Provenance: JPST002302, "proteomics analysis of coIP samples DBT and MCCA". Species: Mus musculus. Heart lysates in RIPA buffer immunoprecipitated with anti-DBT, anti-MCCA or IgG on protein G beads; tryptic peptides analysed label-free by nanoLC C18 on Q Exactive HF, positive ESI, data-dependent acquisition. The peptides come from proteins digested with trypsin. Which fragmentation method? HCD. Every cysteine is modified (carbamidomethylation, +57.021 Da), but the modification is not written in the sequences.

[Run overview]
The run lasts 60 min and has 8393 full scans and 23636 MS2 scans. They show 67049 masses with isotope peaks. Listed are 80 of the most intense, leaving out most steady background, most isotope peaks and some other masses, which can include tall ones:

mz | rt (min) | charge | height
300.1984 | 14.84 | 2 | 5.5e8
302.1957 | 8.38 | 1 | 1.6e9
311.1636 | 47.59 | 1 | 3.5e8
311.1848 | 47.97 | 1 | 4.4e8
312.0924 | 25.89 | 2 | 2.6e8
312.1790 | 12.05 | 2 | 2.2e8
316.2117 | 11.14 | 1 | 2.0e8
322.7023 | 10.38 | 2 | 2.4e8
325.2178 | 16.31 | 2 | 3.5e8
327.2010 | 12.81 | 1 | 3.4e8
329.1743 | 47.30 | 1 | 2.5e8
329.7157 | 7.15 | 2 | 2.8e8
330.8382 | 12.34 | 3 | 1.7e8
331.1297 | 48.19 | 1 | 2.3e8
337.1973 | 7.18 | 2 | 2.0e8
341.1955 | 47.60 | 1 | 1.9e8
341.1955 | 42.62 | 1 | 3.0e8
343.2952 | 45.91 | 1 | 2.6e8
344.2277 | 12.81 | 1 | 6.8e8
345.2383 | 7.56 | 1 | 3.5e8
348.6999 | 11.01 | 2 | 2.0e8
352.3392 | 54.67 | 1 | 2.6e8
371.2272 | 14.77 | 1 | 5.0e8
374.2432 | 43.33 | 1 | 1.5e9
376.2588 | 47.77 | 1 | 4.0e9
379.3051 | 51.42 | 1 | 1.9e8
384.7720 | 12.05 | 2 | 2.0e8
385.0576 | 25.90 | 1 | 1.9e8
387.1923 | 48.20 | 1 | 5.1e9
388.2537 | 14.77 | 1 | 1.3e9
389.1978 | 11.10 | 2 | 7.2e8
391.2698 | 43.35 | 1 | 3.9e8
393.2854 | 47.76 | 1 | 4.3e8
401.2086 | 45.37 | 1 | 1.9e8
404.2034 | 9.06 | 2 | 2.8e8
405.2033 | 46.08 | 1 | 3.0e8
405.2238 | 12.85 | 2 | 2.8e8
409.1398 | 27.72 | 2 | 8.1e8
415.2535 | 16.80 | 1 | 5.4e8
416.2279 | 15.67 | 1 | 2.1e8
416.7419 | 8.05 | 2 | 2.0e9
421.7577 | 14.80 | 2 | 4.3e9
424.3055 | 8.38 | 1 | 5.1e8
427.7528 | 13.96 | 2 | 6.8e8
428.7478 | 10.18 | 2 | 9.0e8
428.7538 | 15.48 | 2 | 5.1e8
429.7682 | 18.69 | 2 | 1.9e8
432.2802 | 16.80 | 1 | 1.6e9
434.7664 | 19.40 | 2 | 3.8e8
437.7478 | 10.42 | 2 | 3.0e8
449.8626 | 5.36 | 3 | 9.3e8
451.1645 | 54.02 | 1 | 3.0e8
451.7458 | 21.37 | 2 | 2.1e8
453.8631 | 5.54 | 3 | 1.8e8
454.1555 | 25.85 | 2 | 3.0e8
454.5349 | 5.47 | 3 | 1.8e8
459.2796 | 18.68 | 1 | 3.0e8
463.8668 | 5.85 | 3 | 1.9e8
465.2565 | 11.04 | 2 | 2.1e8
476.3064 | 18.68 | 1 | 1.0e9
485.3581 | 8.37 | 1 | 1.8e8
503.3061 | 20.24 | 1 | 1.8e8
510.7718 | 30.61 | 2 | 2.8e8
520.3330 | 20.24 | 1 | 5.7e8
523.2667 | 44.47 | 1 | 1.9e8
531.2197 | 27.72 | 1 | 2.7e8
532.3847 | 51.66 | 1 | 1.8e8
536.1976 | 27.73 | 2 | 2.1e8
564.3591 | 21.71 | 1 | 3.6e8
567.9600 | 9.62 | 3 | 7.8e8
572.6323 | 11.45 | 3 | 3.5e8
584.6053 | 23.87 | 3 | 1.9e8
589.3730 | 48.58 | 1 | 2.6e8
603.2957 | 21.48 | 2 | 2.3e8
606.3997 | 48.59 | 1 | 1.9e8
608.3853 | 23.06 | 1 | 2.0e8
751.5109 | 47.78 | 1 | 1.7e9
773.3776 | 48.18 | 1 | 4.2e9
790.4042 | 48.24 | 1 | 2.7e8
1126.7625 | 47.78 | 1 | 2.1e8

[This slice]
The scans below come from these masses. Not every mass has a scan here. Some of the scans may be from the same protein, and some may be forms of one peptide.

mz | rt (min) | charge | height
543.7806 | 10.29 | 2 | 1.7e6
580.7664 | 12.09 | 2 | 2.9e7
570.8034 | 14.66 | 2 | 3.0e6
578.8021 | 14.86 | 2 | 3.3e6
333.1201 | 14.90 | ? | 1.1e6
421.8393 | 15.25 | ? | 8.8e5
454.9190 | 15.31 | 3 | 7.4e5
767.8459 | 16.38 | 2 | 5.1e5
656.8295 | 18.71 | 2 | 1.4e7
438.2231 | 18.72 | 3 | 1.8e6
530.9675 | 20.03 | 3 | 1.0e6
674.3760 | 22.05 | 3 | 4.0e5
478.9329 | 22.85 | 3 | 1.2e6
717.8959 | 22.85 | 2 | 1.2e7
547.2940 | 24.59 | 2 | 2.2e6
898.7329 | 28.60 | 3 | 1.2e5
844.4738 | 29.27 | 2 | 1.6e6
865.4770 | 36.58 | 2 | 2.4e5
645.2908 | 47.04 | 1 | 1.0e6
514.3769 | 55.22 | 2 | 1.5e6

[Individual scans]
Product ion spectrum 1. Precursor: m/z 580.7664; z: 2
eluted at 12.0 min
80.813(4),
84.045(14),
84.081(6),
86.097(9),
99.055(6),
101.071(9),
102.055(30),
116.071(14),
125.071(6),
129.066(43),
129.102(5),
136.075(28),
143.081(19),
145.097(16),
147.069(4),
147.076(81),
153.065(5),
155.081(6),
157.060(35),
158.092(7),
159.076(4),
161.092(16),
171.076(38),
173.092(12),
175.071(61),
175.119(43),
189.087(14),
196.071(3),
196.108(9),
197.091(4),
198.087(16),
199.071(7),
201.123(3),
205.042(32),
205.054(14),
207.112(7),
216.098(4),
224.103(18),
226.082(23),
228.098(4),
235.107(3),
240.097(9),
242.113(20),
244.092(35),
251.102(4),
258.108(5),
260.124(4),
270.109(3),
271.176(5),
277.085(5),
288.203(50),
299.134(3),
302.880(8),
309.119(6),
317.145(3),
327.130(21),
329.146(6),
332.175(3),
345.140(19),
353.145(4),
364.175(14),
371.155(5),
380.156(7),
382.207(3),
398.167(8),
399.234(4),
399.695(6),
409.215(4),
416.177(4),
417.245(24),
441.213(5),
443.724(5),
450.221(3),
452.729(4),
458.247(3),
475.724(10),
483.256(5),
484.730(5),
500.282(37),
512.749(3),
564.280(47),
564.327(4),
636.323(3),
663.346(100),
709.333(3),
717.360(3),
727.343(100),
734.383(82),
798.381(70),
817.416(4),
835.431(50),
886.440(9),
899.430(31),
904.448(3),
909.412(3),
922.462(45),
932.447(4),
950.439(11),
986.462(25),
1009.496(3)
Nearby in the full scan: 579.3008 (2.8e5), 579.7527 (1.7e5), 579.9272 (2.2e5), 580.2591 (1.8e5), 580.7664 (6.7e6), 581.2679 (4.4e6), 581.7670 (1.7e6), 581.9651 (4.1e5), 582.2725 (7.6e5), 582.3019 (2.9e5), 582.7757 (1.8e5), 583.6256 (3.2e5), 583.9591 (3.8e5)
Peaks accounted for: y1 +R (175.119); y2 +L (288.203); y3 +E (417.245); y4 +M(+15.99) (564.280); y5 +Y (727.343); y5^2 (364.175); y6 +A (798.381); y6^2 (399.695); y7 +T (899.430); y7^2 (450.221); y8 +S (986.462); b2 +SS (175.071); y1-NH3 (158.092); y2-NH3 (271.176); y3-H2O (399.234); y4-CH4SO (500.282); y5-CH4SO (663.346); y5-H2O (709.333); y5-CH4SO^2 (332.175); y6-CH4SO (734.383); y7-CH4SO (835.431); y7-H2O^2 (441.213); y8-CH4SO (922.462); y8-H2O^2 (484.730); y9-CH4SO (1009.496); b2-H2O (157.060); b3-H2O (244.092); b4-H2O (345.140); b5-H2O (416.177); a2 (147.076); TA-CO internal (145.097); TA-H2O internal (155.081); ST-CO internal (161.092); ST-H2O internal (171.076); TA internal (173.092); ST internal (189.087); AY-CO internal (207.112); AY internal (235.107); STA-H2O internal (242.113); STA internal (260.124); M(+15.99)E internal (277.085); immonium E-H2O (84.045); immonium L/I (86.097); immonium E (102.055); immonium Y (136.075)
Best candidate: SSSTAYM(+15.99)ELR (0.99)

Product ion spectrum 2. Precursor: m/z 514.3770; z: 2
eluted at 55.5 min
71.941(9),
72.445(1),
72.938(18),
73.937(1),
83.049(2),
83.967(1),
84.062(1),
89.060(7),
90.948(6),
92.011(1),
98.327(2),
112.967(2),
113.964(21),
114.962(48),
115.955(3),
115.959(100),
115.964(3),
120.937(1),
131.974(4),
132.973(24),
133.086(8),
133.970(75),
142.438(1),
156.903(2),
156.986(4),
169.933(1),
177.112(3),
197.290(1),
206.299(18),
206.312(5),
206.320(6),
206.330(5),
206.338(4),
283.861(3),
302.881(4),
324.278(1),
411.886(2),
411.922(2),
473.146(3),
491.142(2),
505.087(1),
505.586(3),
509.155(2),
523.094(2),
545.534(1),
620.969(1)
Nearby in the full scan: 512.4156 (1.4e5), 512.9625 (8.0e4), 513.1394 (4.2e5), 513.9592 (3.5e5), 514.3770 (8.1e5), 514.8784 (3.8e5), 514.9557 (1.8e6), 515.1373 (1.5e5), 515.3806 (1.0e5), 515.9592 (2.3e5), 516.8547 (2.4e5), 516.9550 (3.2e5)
Peaks accounted for: no ion series assigned
Best candidate: none found

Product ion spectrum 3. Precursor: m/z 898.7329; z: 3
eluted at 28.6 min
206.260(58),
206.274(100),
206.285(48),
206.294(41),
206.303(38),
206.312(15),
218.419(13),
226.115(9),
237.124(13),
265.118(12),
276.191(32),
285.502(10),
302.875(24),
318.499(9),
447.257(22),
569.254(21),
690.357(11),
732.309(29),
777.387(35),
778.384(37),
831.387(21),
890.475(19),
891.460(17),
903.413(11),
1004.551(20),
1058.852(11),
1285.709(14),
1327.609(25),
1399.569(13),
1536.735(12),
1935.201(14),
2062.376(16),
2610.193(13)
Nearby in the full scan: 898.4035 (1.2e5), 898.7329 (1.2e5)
Peaks accounted for: y4 (569.254); y5 +Y (732.309); y6 +V (831.387); y16^2 (903.413)
Best candidate: SSSTTYMQ(+0.98)LASLTSEDSAVYYCAR at M+2 (0.45); or SSSTTYMQLASLTSEDSAVYYCAR at M+3 (0.15)

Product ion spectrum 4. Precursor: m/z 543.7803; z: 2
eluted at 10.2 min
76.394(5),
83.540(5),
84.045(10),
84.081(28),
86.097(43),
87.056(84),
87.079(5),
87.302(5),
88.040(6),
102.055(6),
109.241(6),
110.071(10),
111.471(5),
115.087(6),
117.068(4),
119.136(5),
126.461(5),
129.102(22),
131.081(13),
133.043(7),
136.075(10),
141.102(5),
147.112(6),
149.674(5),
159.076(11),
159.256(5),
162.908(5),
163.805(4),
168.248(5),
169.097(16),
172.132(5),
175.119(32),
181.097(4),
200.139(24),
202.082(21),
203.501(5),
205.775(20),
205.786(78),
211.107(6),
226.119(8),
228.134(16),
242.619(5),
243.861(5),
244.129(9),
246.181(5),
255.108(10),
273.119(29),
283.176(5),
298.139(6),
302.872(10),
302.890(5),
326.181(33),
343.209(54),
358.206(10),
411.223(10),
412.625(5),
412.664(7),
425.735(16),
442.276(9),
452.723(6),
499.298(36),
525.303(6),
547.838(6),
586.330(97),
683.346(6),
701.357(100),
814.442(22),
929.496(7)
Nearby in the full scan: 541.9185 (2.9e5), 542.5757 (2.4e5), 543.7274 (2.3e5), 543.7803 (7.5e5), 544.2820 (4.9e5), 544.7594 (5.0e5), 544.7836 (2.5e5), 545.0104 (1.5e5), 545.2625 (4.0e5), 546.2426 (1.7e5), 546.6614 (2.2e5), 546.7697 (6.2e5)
Peaks accounted for: y1 +R (175.119); y3 +PA (343.209); y4 +V (442.276); y5 +G (499.298); y6 +S (586.330); y8 +VE (814.442); b2 +AS (159.076); b3 +N (273.119); y3-NH3 (326.181); b3-H2O (255.108); a2 (131.081); SGV-H2O internal (226.119); SGV internal (244.129); immonium E-H2O (84.045); immonium N (87.056); immonium E (102.055)
Best candidate: ASNVESGVPAR (0.99)

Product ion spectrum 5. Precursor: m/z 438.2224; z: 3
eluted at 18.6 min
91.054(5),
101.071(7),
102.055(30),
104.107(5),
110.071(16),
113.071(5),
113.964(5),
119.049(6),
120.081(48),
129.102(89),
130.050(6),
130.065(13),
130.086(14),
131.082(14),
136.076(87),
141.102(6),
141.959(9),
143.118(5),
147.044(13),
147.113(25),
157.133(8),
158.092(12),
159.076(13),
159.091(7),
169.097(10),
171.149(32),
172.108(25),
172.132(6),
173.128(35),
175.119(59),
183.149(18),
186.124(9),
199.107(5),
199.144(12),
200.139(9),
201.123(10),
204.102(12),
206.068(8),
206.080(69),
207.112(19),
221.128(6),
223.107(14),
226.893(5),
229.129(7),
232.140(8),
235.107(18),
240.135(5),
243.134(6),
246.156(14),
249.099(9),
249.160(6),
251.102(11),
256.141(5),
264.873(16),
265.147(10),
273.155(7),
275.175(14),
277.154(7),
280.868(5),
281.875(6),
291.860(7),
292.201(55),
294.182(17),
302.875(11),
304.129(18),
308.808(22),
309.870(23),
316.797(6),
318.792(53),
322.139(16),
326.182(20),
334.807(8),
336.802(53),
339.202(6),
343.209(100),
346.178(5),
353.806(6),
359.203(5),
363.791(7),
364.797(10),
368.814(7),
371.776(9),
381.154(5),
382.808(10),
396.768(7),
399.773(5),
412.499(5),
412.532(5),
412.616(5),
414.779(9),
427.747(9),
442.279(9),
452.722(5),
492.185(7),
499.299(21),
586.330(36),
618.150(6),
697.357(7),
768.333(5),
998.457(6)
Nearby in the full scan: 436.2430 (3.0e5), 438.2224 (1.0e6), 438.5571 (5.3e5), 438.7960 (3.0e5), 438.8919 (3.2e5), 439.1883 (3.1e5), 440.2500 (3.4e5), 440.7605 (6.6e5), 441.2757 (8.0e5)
Peaks accounted for: y1 +R (175.119); y2 +A (246.156); y3 +P (343.209); y3^2 (172.108); y4 +V (442.279); y5 +G (499.299); y6 +S (586.330); b2 +YA (235.107); b3 +S (322.139); y1-NH3 (158.092); y2-NH3 (229.129); y3-NH3 (326.182); y7-H2O (697.357); b3-H2O (304.129); a2 (207.112); immonium E (102.055); immonium Y (136.076)
Best candidate: YASYLESGVPAR (0.99)

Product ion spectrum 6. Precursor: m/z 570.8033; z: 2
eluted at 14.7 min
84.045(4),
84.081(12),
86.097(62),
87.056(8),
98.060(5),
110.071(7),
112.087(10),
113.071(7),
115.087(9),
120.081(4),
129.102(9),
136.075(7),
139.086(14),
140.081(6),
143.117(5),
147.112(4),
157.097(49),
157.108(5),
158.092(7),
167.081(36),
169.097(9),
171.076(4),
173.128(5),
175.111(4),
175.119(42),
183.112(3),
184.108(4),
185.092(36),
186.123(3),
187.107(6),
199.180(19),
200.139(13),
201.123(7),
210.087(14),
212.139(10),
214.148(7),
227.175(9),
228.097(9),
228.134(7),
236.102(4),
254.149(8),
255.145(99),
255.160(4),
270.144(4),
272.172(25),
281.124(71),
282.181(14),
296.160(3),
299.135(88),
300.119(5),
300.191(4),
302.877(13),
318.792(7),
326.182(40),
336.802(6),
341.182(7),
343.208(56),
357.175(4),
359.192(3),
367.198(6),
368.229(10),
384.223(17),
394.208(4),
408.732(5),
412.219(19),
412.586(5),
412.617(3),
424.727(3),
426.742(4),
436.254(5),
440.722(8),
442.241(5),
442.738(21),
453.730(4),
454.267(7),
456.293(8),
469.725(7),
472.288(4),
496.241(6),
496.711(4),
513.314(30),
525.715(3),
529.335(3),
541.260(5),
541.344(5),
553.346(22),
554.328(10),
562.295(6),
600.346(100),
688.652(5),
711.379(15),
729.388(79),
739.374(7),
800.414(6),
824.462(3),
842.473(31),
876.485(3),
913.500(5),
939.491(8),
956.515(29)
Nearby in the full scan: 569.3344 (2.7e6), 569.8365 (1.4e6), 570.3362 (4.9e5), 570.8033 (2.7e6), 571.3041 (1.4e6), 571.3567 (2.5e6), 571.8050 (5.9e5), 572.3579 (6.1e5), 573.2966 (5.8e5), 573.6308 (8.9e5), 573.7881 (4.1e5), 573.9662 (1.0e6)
Peaks accounted for: y1 +R (175.119); y3 +PA (343.208); y4 +I (456.293); y5 +G (513.314); y6 +S (600.346); y7 +E (729.388); y8 +L (842.473); y9 +N (956.515); b1 +(+26.02)-A (98.060); b2 +S (185.092); b3 +N (299.135); b4 +L (412.219); b5 +E (541.260); y1-H2O (157.108); y1-NH3 (158.092); y3-NH3 (326.182); y7-H2O (711.379); y8-H2O (824.462); y9-NH3 (939.491); b2-H2O (167.081); b3-H2O (281.124); b4-H2O (394.208); a2 (157.097); a4 (384.223); precursor-NH3^2 (562.295); PA internal (169.097); NL-CO internal (200.139); NL internal (228.134); IPA internal (282.181); NLE internal (357.175); immonium E-H2O (84.045); immonium L/I (86.097); immonium N (87.056); immonium R-NH3 (112.087)
Best candidate: (+26.02)-ASNLESGIPAR (0.85)

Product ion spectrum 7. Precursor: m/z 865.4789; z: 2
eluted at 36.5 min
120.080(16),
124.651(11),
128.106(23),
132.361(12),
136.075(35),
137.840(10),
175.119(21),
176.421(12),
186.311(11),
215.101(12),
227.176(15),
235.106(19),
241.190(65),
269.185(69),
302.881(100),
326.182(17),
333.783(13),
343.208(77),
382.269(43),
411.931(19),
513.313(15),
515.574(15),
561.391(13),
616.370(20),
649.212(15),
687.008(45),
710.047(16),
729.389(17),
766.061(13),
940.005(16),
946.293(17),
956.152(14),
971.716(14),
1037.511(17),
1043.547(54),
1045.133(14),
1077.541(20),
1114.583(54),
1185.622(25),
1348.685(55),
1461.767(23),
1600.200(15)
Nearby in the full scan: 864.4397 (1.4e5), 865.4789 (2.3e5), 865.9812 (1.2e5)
Compared with scan 6, this peptide measures about 589.35 Da heavier. Recurring here: that scan's y1, y3, y5 and y7.
Peaks accounted for: y1 +R (175.119); y3 +PA (343.208); y5 +GI (513.313); y7 +ES (729.389); y10 +SNL (1043.547); y11 +A (1114.583); y12 +A (1185.622); y13 +Y (1348.685); y14 +I (1461.767); b2 +(+42.01)-LL (269.185); b3 +I (382.269); b5 +YA (616.370); y3-NH3 (326.182); a1 (128.106); a2 (241.190); LI internal (227.176); YA internal (235.106); immonium Y (136.075)
Best candidate: (+42.01)-LLIYAASNLESGIPAR (0.80)

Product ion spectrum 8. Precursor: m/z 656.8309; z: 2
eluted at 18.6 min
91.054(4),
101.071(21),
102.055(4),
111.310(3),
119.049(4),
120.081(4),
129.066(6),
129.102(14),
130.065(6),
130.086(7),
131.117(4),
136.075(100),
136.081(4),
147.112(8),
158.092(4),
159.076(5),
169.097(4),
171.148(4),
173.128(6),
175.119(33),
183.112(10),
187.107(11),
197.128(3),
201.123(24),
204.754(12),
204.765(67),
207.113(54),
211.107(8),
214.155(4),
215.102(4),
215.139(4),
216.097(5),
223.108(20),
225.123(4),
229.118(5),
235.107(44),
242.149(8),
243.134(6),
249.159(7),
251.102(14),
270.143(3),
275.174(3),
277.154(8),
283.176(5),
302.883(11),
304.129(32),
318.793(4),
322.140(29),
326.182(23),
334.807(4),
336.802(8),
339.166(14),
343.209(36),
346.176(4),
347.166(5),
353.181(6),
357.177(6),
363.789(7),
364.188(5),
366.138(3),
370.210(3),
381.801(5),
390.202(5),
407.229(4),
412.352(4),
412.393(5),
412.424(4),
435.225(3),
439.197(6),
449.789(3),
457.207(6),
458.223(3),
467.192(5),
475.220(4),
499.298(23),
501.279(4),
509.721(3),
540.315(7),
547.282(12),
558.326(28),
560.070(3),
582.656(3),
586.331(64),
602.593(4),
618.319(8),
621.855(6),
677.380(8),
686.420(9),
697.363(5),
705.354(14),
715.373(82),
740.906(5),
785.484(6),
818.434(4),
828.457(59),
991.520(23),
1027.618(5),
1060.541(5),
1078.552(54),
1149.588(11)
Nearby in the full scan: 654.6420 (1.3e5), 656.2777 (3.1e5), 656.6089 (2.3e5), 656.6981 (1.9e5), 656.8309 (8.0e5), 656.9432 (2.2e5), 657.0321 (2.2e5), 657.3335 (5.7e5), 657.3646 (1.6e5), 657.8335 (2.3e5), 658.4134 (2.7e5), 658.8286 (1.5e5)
Same neutral mass as scan 5, at another charge and at about the same time. Shared peaks include that scan's b2, b3, y1, y3, y5 and y6.
Peaks accounted for: y1 +R (175.119); y3 +PA (343.209); y5 +GV (499.298); y6 +S (586.331); y7 +E (715.373); y8 +L (828.457); y9 +Y (991.520); y10 +S (1078.552); y11 +A (1149.588); b2 +YA (235.107); b3 +S (322.140); y1-NH3 (158.092); y3-NH3 (326.182); y7-H2O (697.363); y10-H2O (1060.541); b3-H2O (304.129); b4-H2O (467.192); a2 (207.113); AS internal (159.076); PA internal (169.097); VP internal (197.128); LE-CO internal (215.139); SY-CO internal (223.108); LE-H2O internal (225.123); LE internal (243.134); YL-CO internal (249.159); SY internal (251.102); YL internal (277.154); SYL-H2O internal (346.176); SYL internal (364.188); ASYL internal (435.225); immonium E (102.055); immonium Y (136.075)
Best candidate: YASYLESGVPAR (0.99)
Probable second peptide in the scan: EVQLQQSGAELVKPGASVK/3 at m/z 656.70, with y1 (147.112); b2 (229.118); b3 (357.177); y6 (558.326); y7 (686.420); y8 (785.484); y10 (1027.618)

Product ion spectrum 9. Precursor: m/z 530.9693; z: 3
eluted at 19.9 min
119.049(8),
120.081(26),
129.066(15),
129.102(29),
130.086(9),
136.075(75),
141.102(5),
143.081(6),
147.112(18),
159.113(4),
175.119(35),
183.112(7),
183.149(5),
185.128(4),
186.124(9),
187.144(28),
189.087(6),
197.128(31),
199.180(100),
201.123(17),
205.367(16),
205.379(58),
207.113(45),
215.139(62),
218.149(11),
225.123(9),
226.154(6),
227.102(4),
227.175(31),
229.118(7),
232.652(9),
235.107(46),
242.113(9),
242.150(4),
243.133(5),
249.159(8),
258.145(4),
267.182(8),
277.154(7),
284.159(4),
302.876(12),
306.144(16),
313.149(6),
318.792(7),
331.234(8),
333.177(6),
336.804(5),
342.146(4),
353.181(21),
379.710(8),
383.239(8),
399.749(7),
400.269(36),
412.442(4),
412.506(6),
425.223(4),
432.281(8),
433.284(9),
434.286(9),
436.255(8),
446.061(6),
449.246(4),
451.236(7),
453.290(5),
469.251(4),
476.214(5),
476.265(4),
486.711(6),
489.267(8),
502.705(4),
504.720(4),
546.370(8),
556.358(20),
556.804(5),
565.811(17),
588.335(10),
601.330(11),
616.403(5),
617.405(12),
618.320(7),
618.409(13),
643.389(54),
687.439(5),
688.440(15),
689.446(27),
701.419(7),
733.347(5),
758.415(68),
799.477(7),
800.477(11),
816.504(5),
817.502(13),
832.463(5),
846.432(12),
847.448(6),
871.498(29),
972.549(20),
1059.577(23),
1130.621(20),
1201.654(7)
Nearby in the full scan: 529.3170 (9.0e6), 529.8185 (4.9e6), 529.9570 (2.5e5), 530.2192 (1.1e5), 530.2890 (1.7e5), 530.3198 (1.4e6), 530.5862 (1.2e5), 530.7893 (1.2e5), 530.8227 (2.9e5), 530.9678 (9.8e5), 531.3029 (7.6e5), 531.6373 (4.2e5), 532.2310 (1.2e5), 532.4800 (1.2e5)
Peaks accounted for: y1 +R (175.119); y3 +PK (400.269); y5 +GV (556.358); y6 +S (643.389); y7 +D (758.415); y7^2 (379.710); y8 +L (871.498); y8^2 (436.255); y9 +T (972.549); y10 +S (1059.577); y11 +A (1130.621); y11^2 (565.811); y12 +A (1201.654); y12^2 (601.330); b2 +LI (227.175); y3-NH3 (383.239); y11-H2O^2 (556.804); a2 (199.180); YAA internal (306.144); immonium Y (136.075)
Best candidate: LIYAASTLDSGVPKR (0.99)

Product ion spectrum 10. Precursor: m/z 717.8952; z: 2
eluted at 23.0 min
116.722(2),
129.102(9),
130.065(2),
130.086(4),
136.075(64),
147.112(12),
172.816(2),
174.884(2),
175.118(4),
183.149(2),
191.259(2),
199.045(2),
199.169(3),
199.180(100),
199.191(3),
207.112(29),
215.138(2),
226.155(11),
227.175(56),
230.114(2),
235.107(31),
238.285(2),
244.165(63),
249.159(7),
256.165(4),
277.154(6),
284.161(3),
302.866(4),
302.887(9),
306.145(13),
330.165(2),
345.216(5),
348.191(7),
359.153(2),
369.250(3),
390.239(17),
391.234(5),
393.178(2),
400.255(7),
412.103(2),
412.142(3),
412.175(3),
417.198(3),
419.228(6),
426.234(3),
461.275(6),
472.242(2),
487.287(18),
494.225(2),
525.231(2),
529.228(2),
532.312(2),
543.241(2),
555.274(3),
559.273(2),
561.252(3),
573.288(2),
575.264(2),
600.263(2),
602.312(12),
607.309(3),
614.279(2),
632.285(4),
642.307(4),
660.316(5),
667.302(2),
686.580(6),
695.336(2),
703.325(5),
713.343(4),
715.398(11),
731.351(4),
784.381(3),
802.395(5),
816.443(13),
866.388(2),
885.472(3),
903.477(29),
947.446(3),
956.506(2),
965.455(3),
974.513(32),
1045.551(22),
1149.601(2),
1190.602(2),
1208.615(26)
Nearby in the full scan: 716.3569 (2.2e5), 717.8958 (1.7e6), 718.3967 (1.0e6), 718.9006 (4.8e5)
Relative to scan 9, this peptide measures about 156.11 Da lighter. Shared peaks include that scan's b2. Shifted by that mass: scan 9's y3 to 244.165 (y2 here), y5 to 400.255 (y4 here), y6 to 487.287 (y5 here), y7 to 602.312 (y6 here), y8 to 715.398 (y7 here).
Peaks accounted for: y1 +K (147.112); y2 +P (244.165); y4 +GV (400.255); y5 +S (487.287); y6 +D (602.312); y7 +L (715.398); y8 +T (816.443); y9 +S (903.477); y10 +A (974.513); y11 +A (1045.551); y12 +Y (1208.615); b2 +LI (227.175); b3 +Y (390.239); b4 +A (461.275); b5 +A (532.312); y1-H2O (129.102); y1-NH3 (130.086); y2-H2O (226.155); y9-H2O (885.472); y10-H2O (956.506); y12-H2O (1190.602); a2 (199.180); YA-CO internal (207.112); TL internal (215.138); AAS internal (230.114); YA internal (235.107); IY-CO internal (249.159); IY internal (277.154); YAA internal (306.145); TLD internal (330.165); IYA internal (348.191); DSGV internal (359.153); YAAS internal (393.178); STLD internal (417.198); IYAA internal (419.228); immonium Y (136.075)
Best candidate: LIYAASTLDSGVPK (0.99)

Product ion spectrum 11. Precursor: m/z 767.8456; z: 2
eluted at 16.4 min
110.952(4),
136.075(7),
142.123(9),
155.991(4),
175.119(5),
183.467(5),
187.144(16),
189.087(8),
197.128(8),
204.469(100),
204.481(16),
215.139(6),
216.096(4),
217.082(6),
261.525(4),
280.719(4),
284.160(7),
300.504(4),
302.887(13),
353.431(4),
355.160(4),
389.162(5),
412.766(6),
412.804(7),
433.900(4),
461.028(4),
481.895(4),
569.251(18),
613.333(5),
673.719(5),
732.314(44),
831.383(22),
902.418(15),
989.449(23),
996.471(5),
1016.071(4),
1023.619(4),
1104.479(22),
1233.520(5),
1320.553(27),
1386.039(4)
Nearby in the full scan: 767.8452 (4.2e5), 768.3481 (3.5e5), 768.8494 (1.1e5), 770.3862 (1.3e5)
Peaks accounted for: y1 +R (175.119); y4 +YCA (569.251); y5 +Y (732.314); y6 +V (831.383); y7 +A (902.418); y8 +S (989.449); y9 +D (1104.479); y10 +E (1233.520); y11 +S (1320.553); b2 +LT (215.139); y3-NH3 (389.162); b2-H2O (197.128); b3-H2O (284.160); a2 (187.144); TS internal (189.087); SE internal (217.082); immonium Y (136.075)
Best candidate: LTSEDSAVYYCAR (0.99)

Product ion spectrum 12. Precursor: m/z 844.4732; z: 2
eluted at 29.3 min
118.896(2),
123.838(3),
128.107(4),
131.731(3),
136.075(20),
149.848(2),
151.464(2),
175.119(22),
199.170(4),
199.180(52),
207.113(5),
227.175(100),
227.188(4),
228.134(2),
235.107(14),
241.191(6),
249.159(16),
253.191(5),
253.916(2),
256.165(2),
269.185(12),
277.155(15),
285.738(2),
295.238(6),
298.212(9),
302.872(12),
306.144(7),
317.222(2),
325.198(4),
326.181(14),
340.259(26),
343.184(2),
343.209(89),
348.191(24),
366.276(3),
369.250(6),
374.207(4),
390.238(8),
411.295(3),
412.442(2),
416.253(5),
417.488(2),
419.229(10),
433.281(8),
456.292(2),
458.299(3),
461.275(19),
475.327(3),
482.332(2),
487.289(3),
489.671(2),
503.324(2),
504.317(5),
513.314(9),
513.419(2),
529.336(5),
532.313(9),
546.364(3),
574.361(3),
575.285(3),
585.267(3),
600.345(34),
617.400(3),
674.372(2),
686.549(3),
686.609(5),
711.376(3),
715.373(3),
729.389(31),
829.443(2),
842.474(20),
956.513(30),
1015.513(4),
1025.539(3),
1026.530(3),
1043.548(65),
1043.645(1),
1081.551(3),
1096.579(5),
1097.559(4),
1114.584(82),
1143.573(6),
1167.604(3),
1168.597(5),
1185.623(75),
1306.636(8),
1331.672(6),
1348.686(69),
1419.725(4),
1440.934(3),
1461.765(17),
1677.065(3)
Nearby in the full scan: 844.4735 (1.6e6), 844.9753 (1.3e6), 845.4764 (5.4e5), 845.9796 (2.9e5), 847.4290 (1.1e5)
Compared with scan 6, the neutral mass is about 547.34 Da heavier. The peaks in common include scan 6's y1, y3, y4, y5, y6, y7, y8 and y9.
Peaks accounted for: y1 +R (175.119); y3 +PA (343.209); y4 +I (456.292); y5 +G (513.314); y6 +S (600.345); y7 +E (729.389); y8 +L (842.474); y9 +N (956.513); y10 +S (1043.548); y11 +A (1114.584); y12 +A (1185.623); y13 +Y (1348.686); y14 +I (1461.765); b2 +LL (227.175); b3 +I (340.259); b4 +Y (503.324); b5 +A (574.361); y3-H2O (325.198); y3-NH3 (326.181); y7-H2O (711.376); y10-H2O (1025.539); y10-NH3 (1026.530); y11-H2O (1096.579); y11-NH3 (1097.559); y12-H2O (1167.604); y12-NH3 (1168.597); b8-NH3 (829.443); a2 (199.180); a4 (475.327); a5 (546.364); YA-CO internal (207.113); NL internal (228.134); YA internal (235.107); IY-CO internal (249.159); IY internal (277.155); YAA internal (306.144); IYA internal (348.191); LIY internal (390.238); IYAA internal (419.229); LIYA internal (461.275); immonium Y (136.075)
Best candidate: LLIYAASNLESGIPAR (0.99)

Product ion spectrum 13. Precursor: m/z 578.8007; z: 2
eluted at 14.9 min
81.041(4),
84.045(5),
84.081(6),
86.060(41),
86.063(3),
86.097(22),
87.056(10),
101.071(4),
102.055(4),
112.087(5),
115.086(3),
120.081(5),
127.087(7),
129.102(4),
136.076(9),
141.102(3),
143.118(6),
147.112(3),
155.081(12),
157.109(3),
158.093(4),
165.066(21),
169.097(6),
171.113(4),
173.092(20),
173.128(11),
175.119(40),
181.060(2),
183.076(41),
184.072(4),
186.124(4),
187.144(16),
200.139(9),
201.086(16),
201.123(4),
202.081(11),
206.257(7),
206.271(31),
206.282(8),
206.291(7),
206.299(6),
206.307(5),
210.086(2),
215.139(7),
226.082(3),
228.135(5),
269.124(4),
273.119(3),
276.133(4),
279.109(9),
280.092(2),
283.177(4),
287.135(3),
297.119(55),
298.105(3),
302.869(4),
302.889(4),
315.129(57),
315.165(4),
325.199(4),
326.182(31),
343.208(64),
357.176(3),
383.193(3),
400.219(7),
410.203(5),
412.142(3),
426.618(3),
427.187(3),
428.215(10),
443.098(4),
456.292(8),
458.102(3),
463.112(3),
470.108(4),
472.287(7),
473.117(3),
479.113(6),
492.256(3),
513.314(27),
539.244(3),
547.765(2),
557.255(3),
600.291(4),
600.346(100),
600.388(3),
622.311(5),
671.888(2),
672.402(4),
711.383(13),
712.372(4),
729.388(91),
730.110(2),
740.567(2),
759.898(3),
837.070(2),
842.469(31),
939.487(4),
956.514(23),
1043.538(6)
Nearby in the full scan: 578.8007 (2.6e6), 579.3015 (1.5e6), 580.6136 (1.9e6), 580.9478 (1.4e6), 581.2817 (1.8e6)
Compared with scan 6, the neutral mass is about 15.99 Da heavier. Shared peaks include that scan's y1, y3, y4, y5, y6, y7, y8 and y9. Moved by the same mass: scan 6's b2 to 201.086, b3 to 315.129, b4 to 428.215, b5 to 557.255.
Peaks accounted for: y1 +R (175.119); y3 +PA (343.208); y4 +I (456.292); y5 +G (513.314); y6 +S (600.346); y7 +E (729.388); y8 +L (842.469); y9 +N (956.514); y10 +S (1043.538); b2 +(+42.01)-AS (201.086); b3 +N (315.129); b4 +L (428.215); b5 +E (557.255); y1-H2O (157.109); y1-NH3 (158.093); y3-H2O (325.199); y3-NH3 (326.182); y7-H2O (711.383); y9-NH3 (939.487); b2-H2O (183.076); b3-H2O (297.119); b3-NH3 (298.105); b4-H2O (410.203); b5-H2O (539.244); a1 (86.060); a2 (173.092); a3 (287.135); a4 (400.219); PA-CO internal (141.102); GI-CO internal (143.118); PA internal (169.097); GI internal (171.113); SN-H2O internal (184.072); NL-CO internal (200.139); SN internal (202.081); NL internal (228.135); SNL internal (315.165); NLE internal (357.176); immonium E-H2O (84.045); immonium L/I (86.097); immonium N (87.056); immonium E (102.055); immonium R-NH3 (112.087)
Best candidate: (+42.01)-ASNLESGIPAR (0.85)

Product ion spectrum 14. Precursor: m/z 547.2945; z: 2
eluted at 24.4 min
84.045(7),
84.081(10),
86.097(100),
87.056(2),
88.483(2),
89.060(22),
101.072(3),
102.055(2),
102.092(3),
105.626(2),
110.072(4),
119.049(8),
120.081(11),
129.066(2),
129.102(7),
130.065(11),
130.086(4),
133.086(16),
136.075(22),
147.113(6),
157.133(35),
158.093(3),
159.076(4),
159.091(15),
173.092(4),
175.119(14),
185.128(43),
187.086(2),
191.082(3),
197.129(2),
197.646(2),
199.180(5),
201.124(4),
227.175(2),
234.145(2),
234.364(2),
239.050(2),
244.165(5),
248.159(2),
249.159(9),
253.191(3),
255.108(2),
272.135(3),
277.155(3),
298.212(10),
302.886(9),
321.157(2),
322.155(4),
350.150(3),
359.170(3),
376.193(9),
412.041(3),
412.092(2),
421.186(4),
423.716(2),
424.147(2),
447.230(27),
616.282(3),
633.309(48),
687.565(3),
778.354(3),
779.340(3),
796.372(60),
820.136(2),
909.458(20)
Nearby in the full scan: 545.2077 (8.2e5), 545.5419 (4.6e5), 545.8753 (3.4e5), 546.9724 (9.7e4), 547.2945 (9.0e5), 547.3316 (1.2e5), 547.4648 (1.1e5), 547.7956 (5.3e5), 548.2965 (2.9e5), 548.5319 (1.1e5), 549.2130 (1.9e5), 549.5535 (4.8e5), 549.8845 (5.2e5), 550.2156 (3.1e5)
Peaks accounted for: y1 +R (175.119); y3 +SN (376.193); y4 +A (447.230); y5 +W (633.309); y6 +Y (796.372); y7 +I (909.458); b2 +AL (185.128); b3 +I (298.212); y1-NH3 (158.093); y2-NH3 (272.135); y3-NH3 (359.170); y5-NH3 (616.282); y6-NH3 (779.340); a2 (157.133); AS internal (159.076); LI-CO internal (199.180); LI internal (227.175); IY-CO internal (249.159); IY internal (277.155); YW-CO internal (322.155); YW internal (350.150); YWA internal (421.186); immonium L/I (86.097); immonium N (87.056); immonium Y (136.075); immonium W (159.091)
Best candidate: ALIYWASNR (0.75)

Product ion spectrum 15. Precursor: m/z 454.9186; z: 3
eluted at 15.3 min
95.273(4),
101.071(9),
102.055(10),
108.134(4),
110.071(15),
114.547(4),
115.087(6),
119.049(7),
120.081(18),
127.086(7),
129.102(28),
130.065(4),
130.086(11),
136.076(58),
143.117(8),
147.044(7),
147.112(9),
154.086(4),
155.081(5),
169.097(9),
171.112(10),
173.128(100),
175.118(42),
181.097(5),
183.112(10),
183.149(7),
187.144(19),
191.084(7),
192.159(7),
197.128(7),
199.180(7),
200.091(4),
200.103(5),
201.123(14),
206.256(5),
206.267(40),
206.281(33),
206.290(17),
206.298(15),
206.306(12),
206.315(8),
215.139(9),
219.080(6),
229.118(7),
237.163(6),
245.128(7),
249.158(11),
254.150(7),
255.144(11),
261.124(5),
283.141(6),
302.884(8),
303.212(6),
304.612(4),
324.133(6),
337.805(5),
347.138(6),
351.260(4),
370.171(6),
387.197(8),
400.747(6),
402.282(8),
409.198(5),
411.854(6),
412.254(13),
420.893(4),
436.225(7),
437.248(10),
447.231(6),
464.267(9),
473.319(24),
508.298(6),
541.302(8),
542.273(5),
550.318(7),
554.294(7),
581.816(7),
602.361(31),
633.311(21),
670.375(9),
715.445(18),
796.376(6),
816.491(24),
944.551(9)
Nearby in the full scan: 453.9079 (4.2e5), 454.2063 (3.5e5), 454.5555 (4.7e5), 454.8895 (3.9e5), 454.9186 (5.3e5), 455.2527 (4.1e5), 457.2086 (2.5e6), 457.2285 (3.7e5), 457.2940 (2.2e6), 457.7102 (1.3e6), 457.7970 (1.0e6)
Peaks accounted for: y1 +R (175.118); y2 +K (303.212); y3 +V (402.282); y4 +A (473.319); y4^2 (237.163); y5 +E (602.361); y6 +L (715.445); y7 +T (816.491); y8 +Q (944.551); y9^2 +A (508.298); y10^2 +M(+15.99) (581.816); b2 +SL (201.123); y8-NH3^2 (464.267); b2-H2O (183.112); a2 (173.128); M(+15.99)AQ internal (347.138); immonium Q (101.071); immonium E (102.055)
Best candidate: SLM(+15.99)AQTLEAVKR (0.99)

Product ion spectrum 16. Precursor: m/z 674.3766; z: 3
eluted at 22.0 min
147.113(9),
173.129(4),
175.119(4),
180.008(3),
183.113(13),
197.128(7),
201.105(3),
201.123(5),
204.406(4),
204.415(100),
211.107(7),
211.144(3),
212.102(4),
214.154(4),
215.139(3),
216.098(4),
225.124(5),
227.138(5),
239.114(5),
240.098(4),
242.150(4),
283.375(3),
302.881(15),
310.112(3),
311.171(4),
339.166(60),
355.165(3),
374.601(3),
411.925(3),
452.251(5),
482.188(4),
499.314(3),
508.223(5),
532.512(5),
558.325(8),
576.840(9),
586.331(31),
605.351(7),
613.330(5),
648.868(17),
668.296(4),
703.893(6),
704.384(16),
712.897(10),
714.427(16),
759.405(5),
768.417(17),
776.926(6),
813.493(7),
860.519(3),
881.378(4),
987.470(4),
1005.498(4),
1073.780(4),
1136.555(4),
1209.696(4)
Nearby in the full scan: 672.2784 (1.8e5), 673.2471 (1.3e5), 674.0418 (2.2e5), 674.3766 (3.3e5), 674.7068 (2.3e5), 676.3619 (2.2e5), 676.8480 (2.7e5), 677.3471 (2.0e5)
Peaks accounted for: y1 +K (147.113); y6 (586.331); y7 +K (714.427); y8 +V (813.493); y11^2 +PEL (576.840); y12 +G (1209.696); y12^2 (605.351); y13^2 +S (648.868); y14^2 +Q (712.897); y15^2 +Q (776.926); y14-H2O^2 (703.893); y14-NH3^2 (704.384); y15-NH3^2 (768.417); b2-NH3 (211.107); b3-NH3 (339.166); b4-NH3 (452.251); QS internal (216.098); QL internal (242.150)
Best candidate: QVQLQQSGPELVKPGAS(+27.99)VK (0.80)

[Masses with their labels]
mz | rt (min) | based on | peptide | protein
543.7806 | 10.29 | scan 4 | ASNVESGVPAR | Anti-myosin immunoglobulin light chain variable region (Q9JL80)
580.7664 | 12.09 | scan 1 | SSSTAYM(+15.99)ELR | Igh
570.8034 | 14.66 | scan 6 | (+26.02)-ASNLESGIPAR | Anti-lox-1 15C4 light chain (A0A097PUG4)
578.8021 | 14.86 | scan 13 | (+42.01)-ASNLESGIPAR | Anti-lox-1 15C4 light chain (A0A097PUG4)
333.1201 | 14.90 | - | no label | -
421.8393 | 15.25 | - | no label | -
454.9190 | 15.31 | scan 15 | SLM(+15.99)AQTLEAVKR | Mrps7
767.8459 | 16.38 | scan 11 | LTSEDSAVYYCAR | Igh (or a close relative)
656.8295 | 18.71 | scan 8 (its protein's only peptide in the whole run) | YASYLESGVPAR | Ig Vkappa (rests on one peptide)
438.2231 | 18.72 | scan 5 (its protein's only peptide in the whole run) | YASYLESGVPAR | Ig Vkappa (rests on one peptide)
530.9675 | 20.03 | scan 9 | LIYAASTLDSGVPKR | Igkv9-124
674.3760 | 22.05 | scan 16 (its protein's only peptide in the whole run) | QVQLQQSGPELVKPGAS(+27.99)VK (uncertain) | Ighv1-75, if the peptide is right (rests on one peptide)
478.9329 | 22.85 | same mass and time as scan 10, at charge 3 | LIYAASTLDSGVPK | Igkv9-124
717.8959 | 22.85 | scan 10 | LIYAASTLDSGVPK | Igkv9-124
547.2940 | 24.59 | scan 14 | ALIYWASNR (uncertain) | -
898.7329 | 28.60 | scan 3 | SSSTTYMQ(+0.98)LASLTSEDSAVYYCAR at M+2 (only a guess) | a variant or close relative of Igh, if the peptide is right
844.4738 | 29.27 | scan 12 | LLIYAASNLESGIPAR | Anti-lox-1 15C4 light chain (A0A097PUG4)
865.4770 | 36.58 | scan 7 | (+42.01)-LLIYAASNLESGIPAR (uncertain) | Anti-lox-1 15C4 light chain (A0A097PUG4), if the peptide is right
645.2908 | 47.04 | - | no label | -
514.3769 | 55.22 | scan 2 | no label | -

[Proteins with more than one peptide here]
- Scans 1 and 11: 2 peptides of Igh protein (Igh, Q6PJA7). These scans cover residues 94-103 and 105-117 of its 472 residues. 1 of the peptides could also come from a close relative. Scan 3 may belong here too.
- Scans 6, 12 and 13: 2 peptides of Anti-lox-1 15C4 light chain (A0A097PUG4). These scans cover residues 70-85 of its 238 residues. Scan 7 may belong here too.
- Scans 9 and 10: 2 peptides of Immunoglobulin kappa chain variable 9-124 (Igkv9-124, A0A0G2JDR3). These scans cover residues 69-83 of its 117 residues.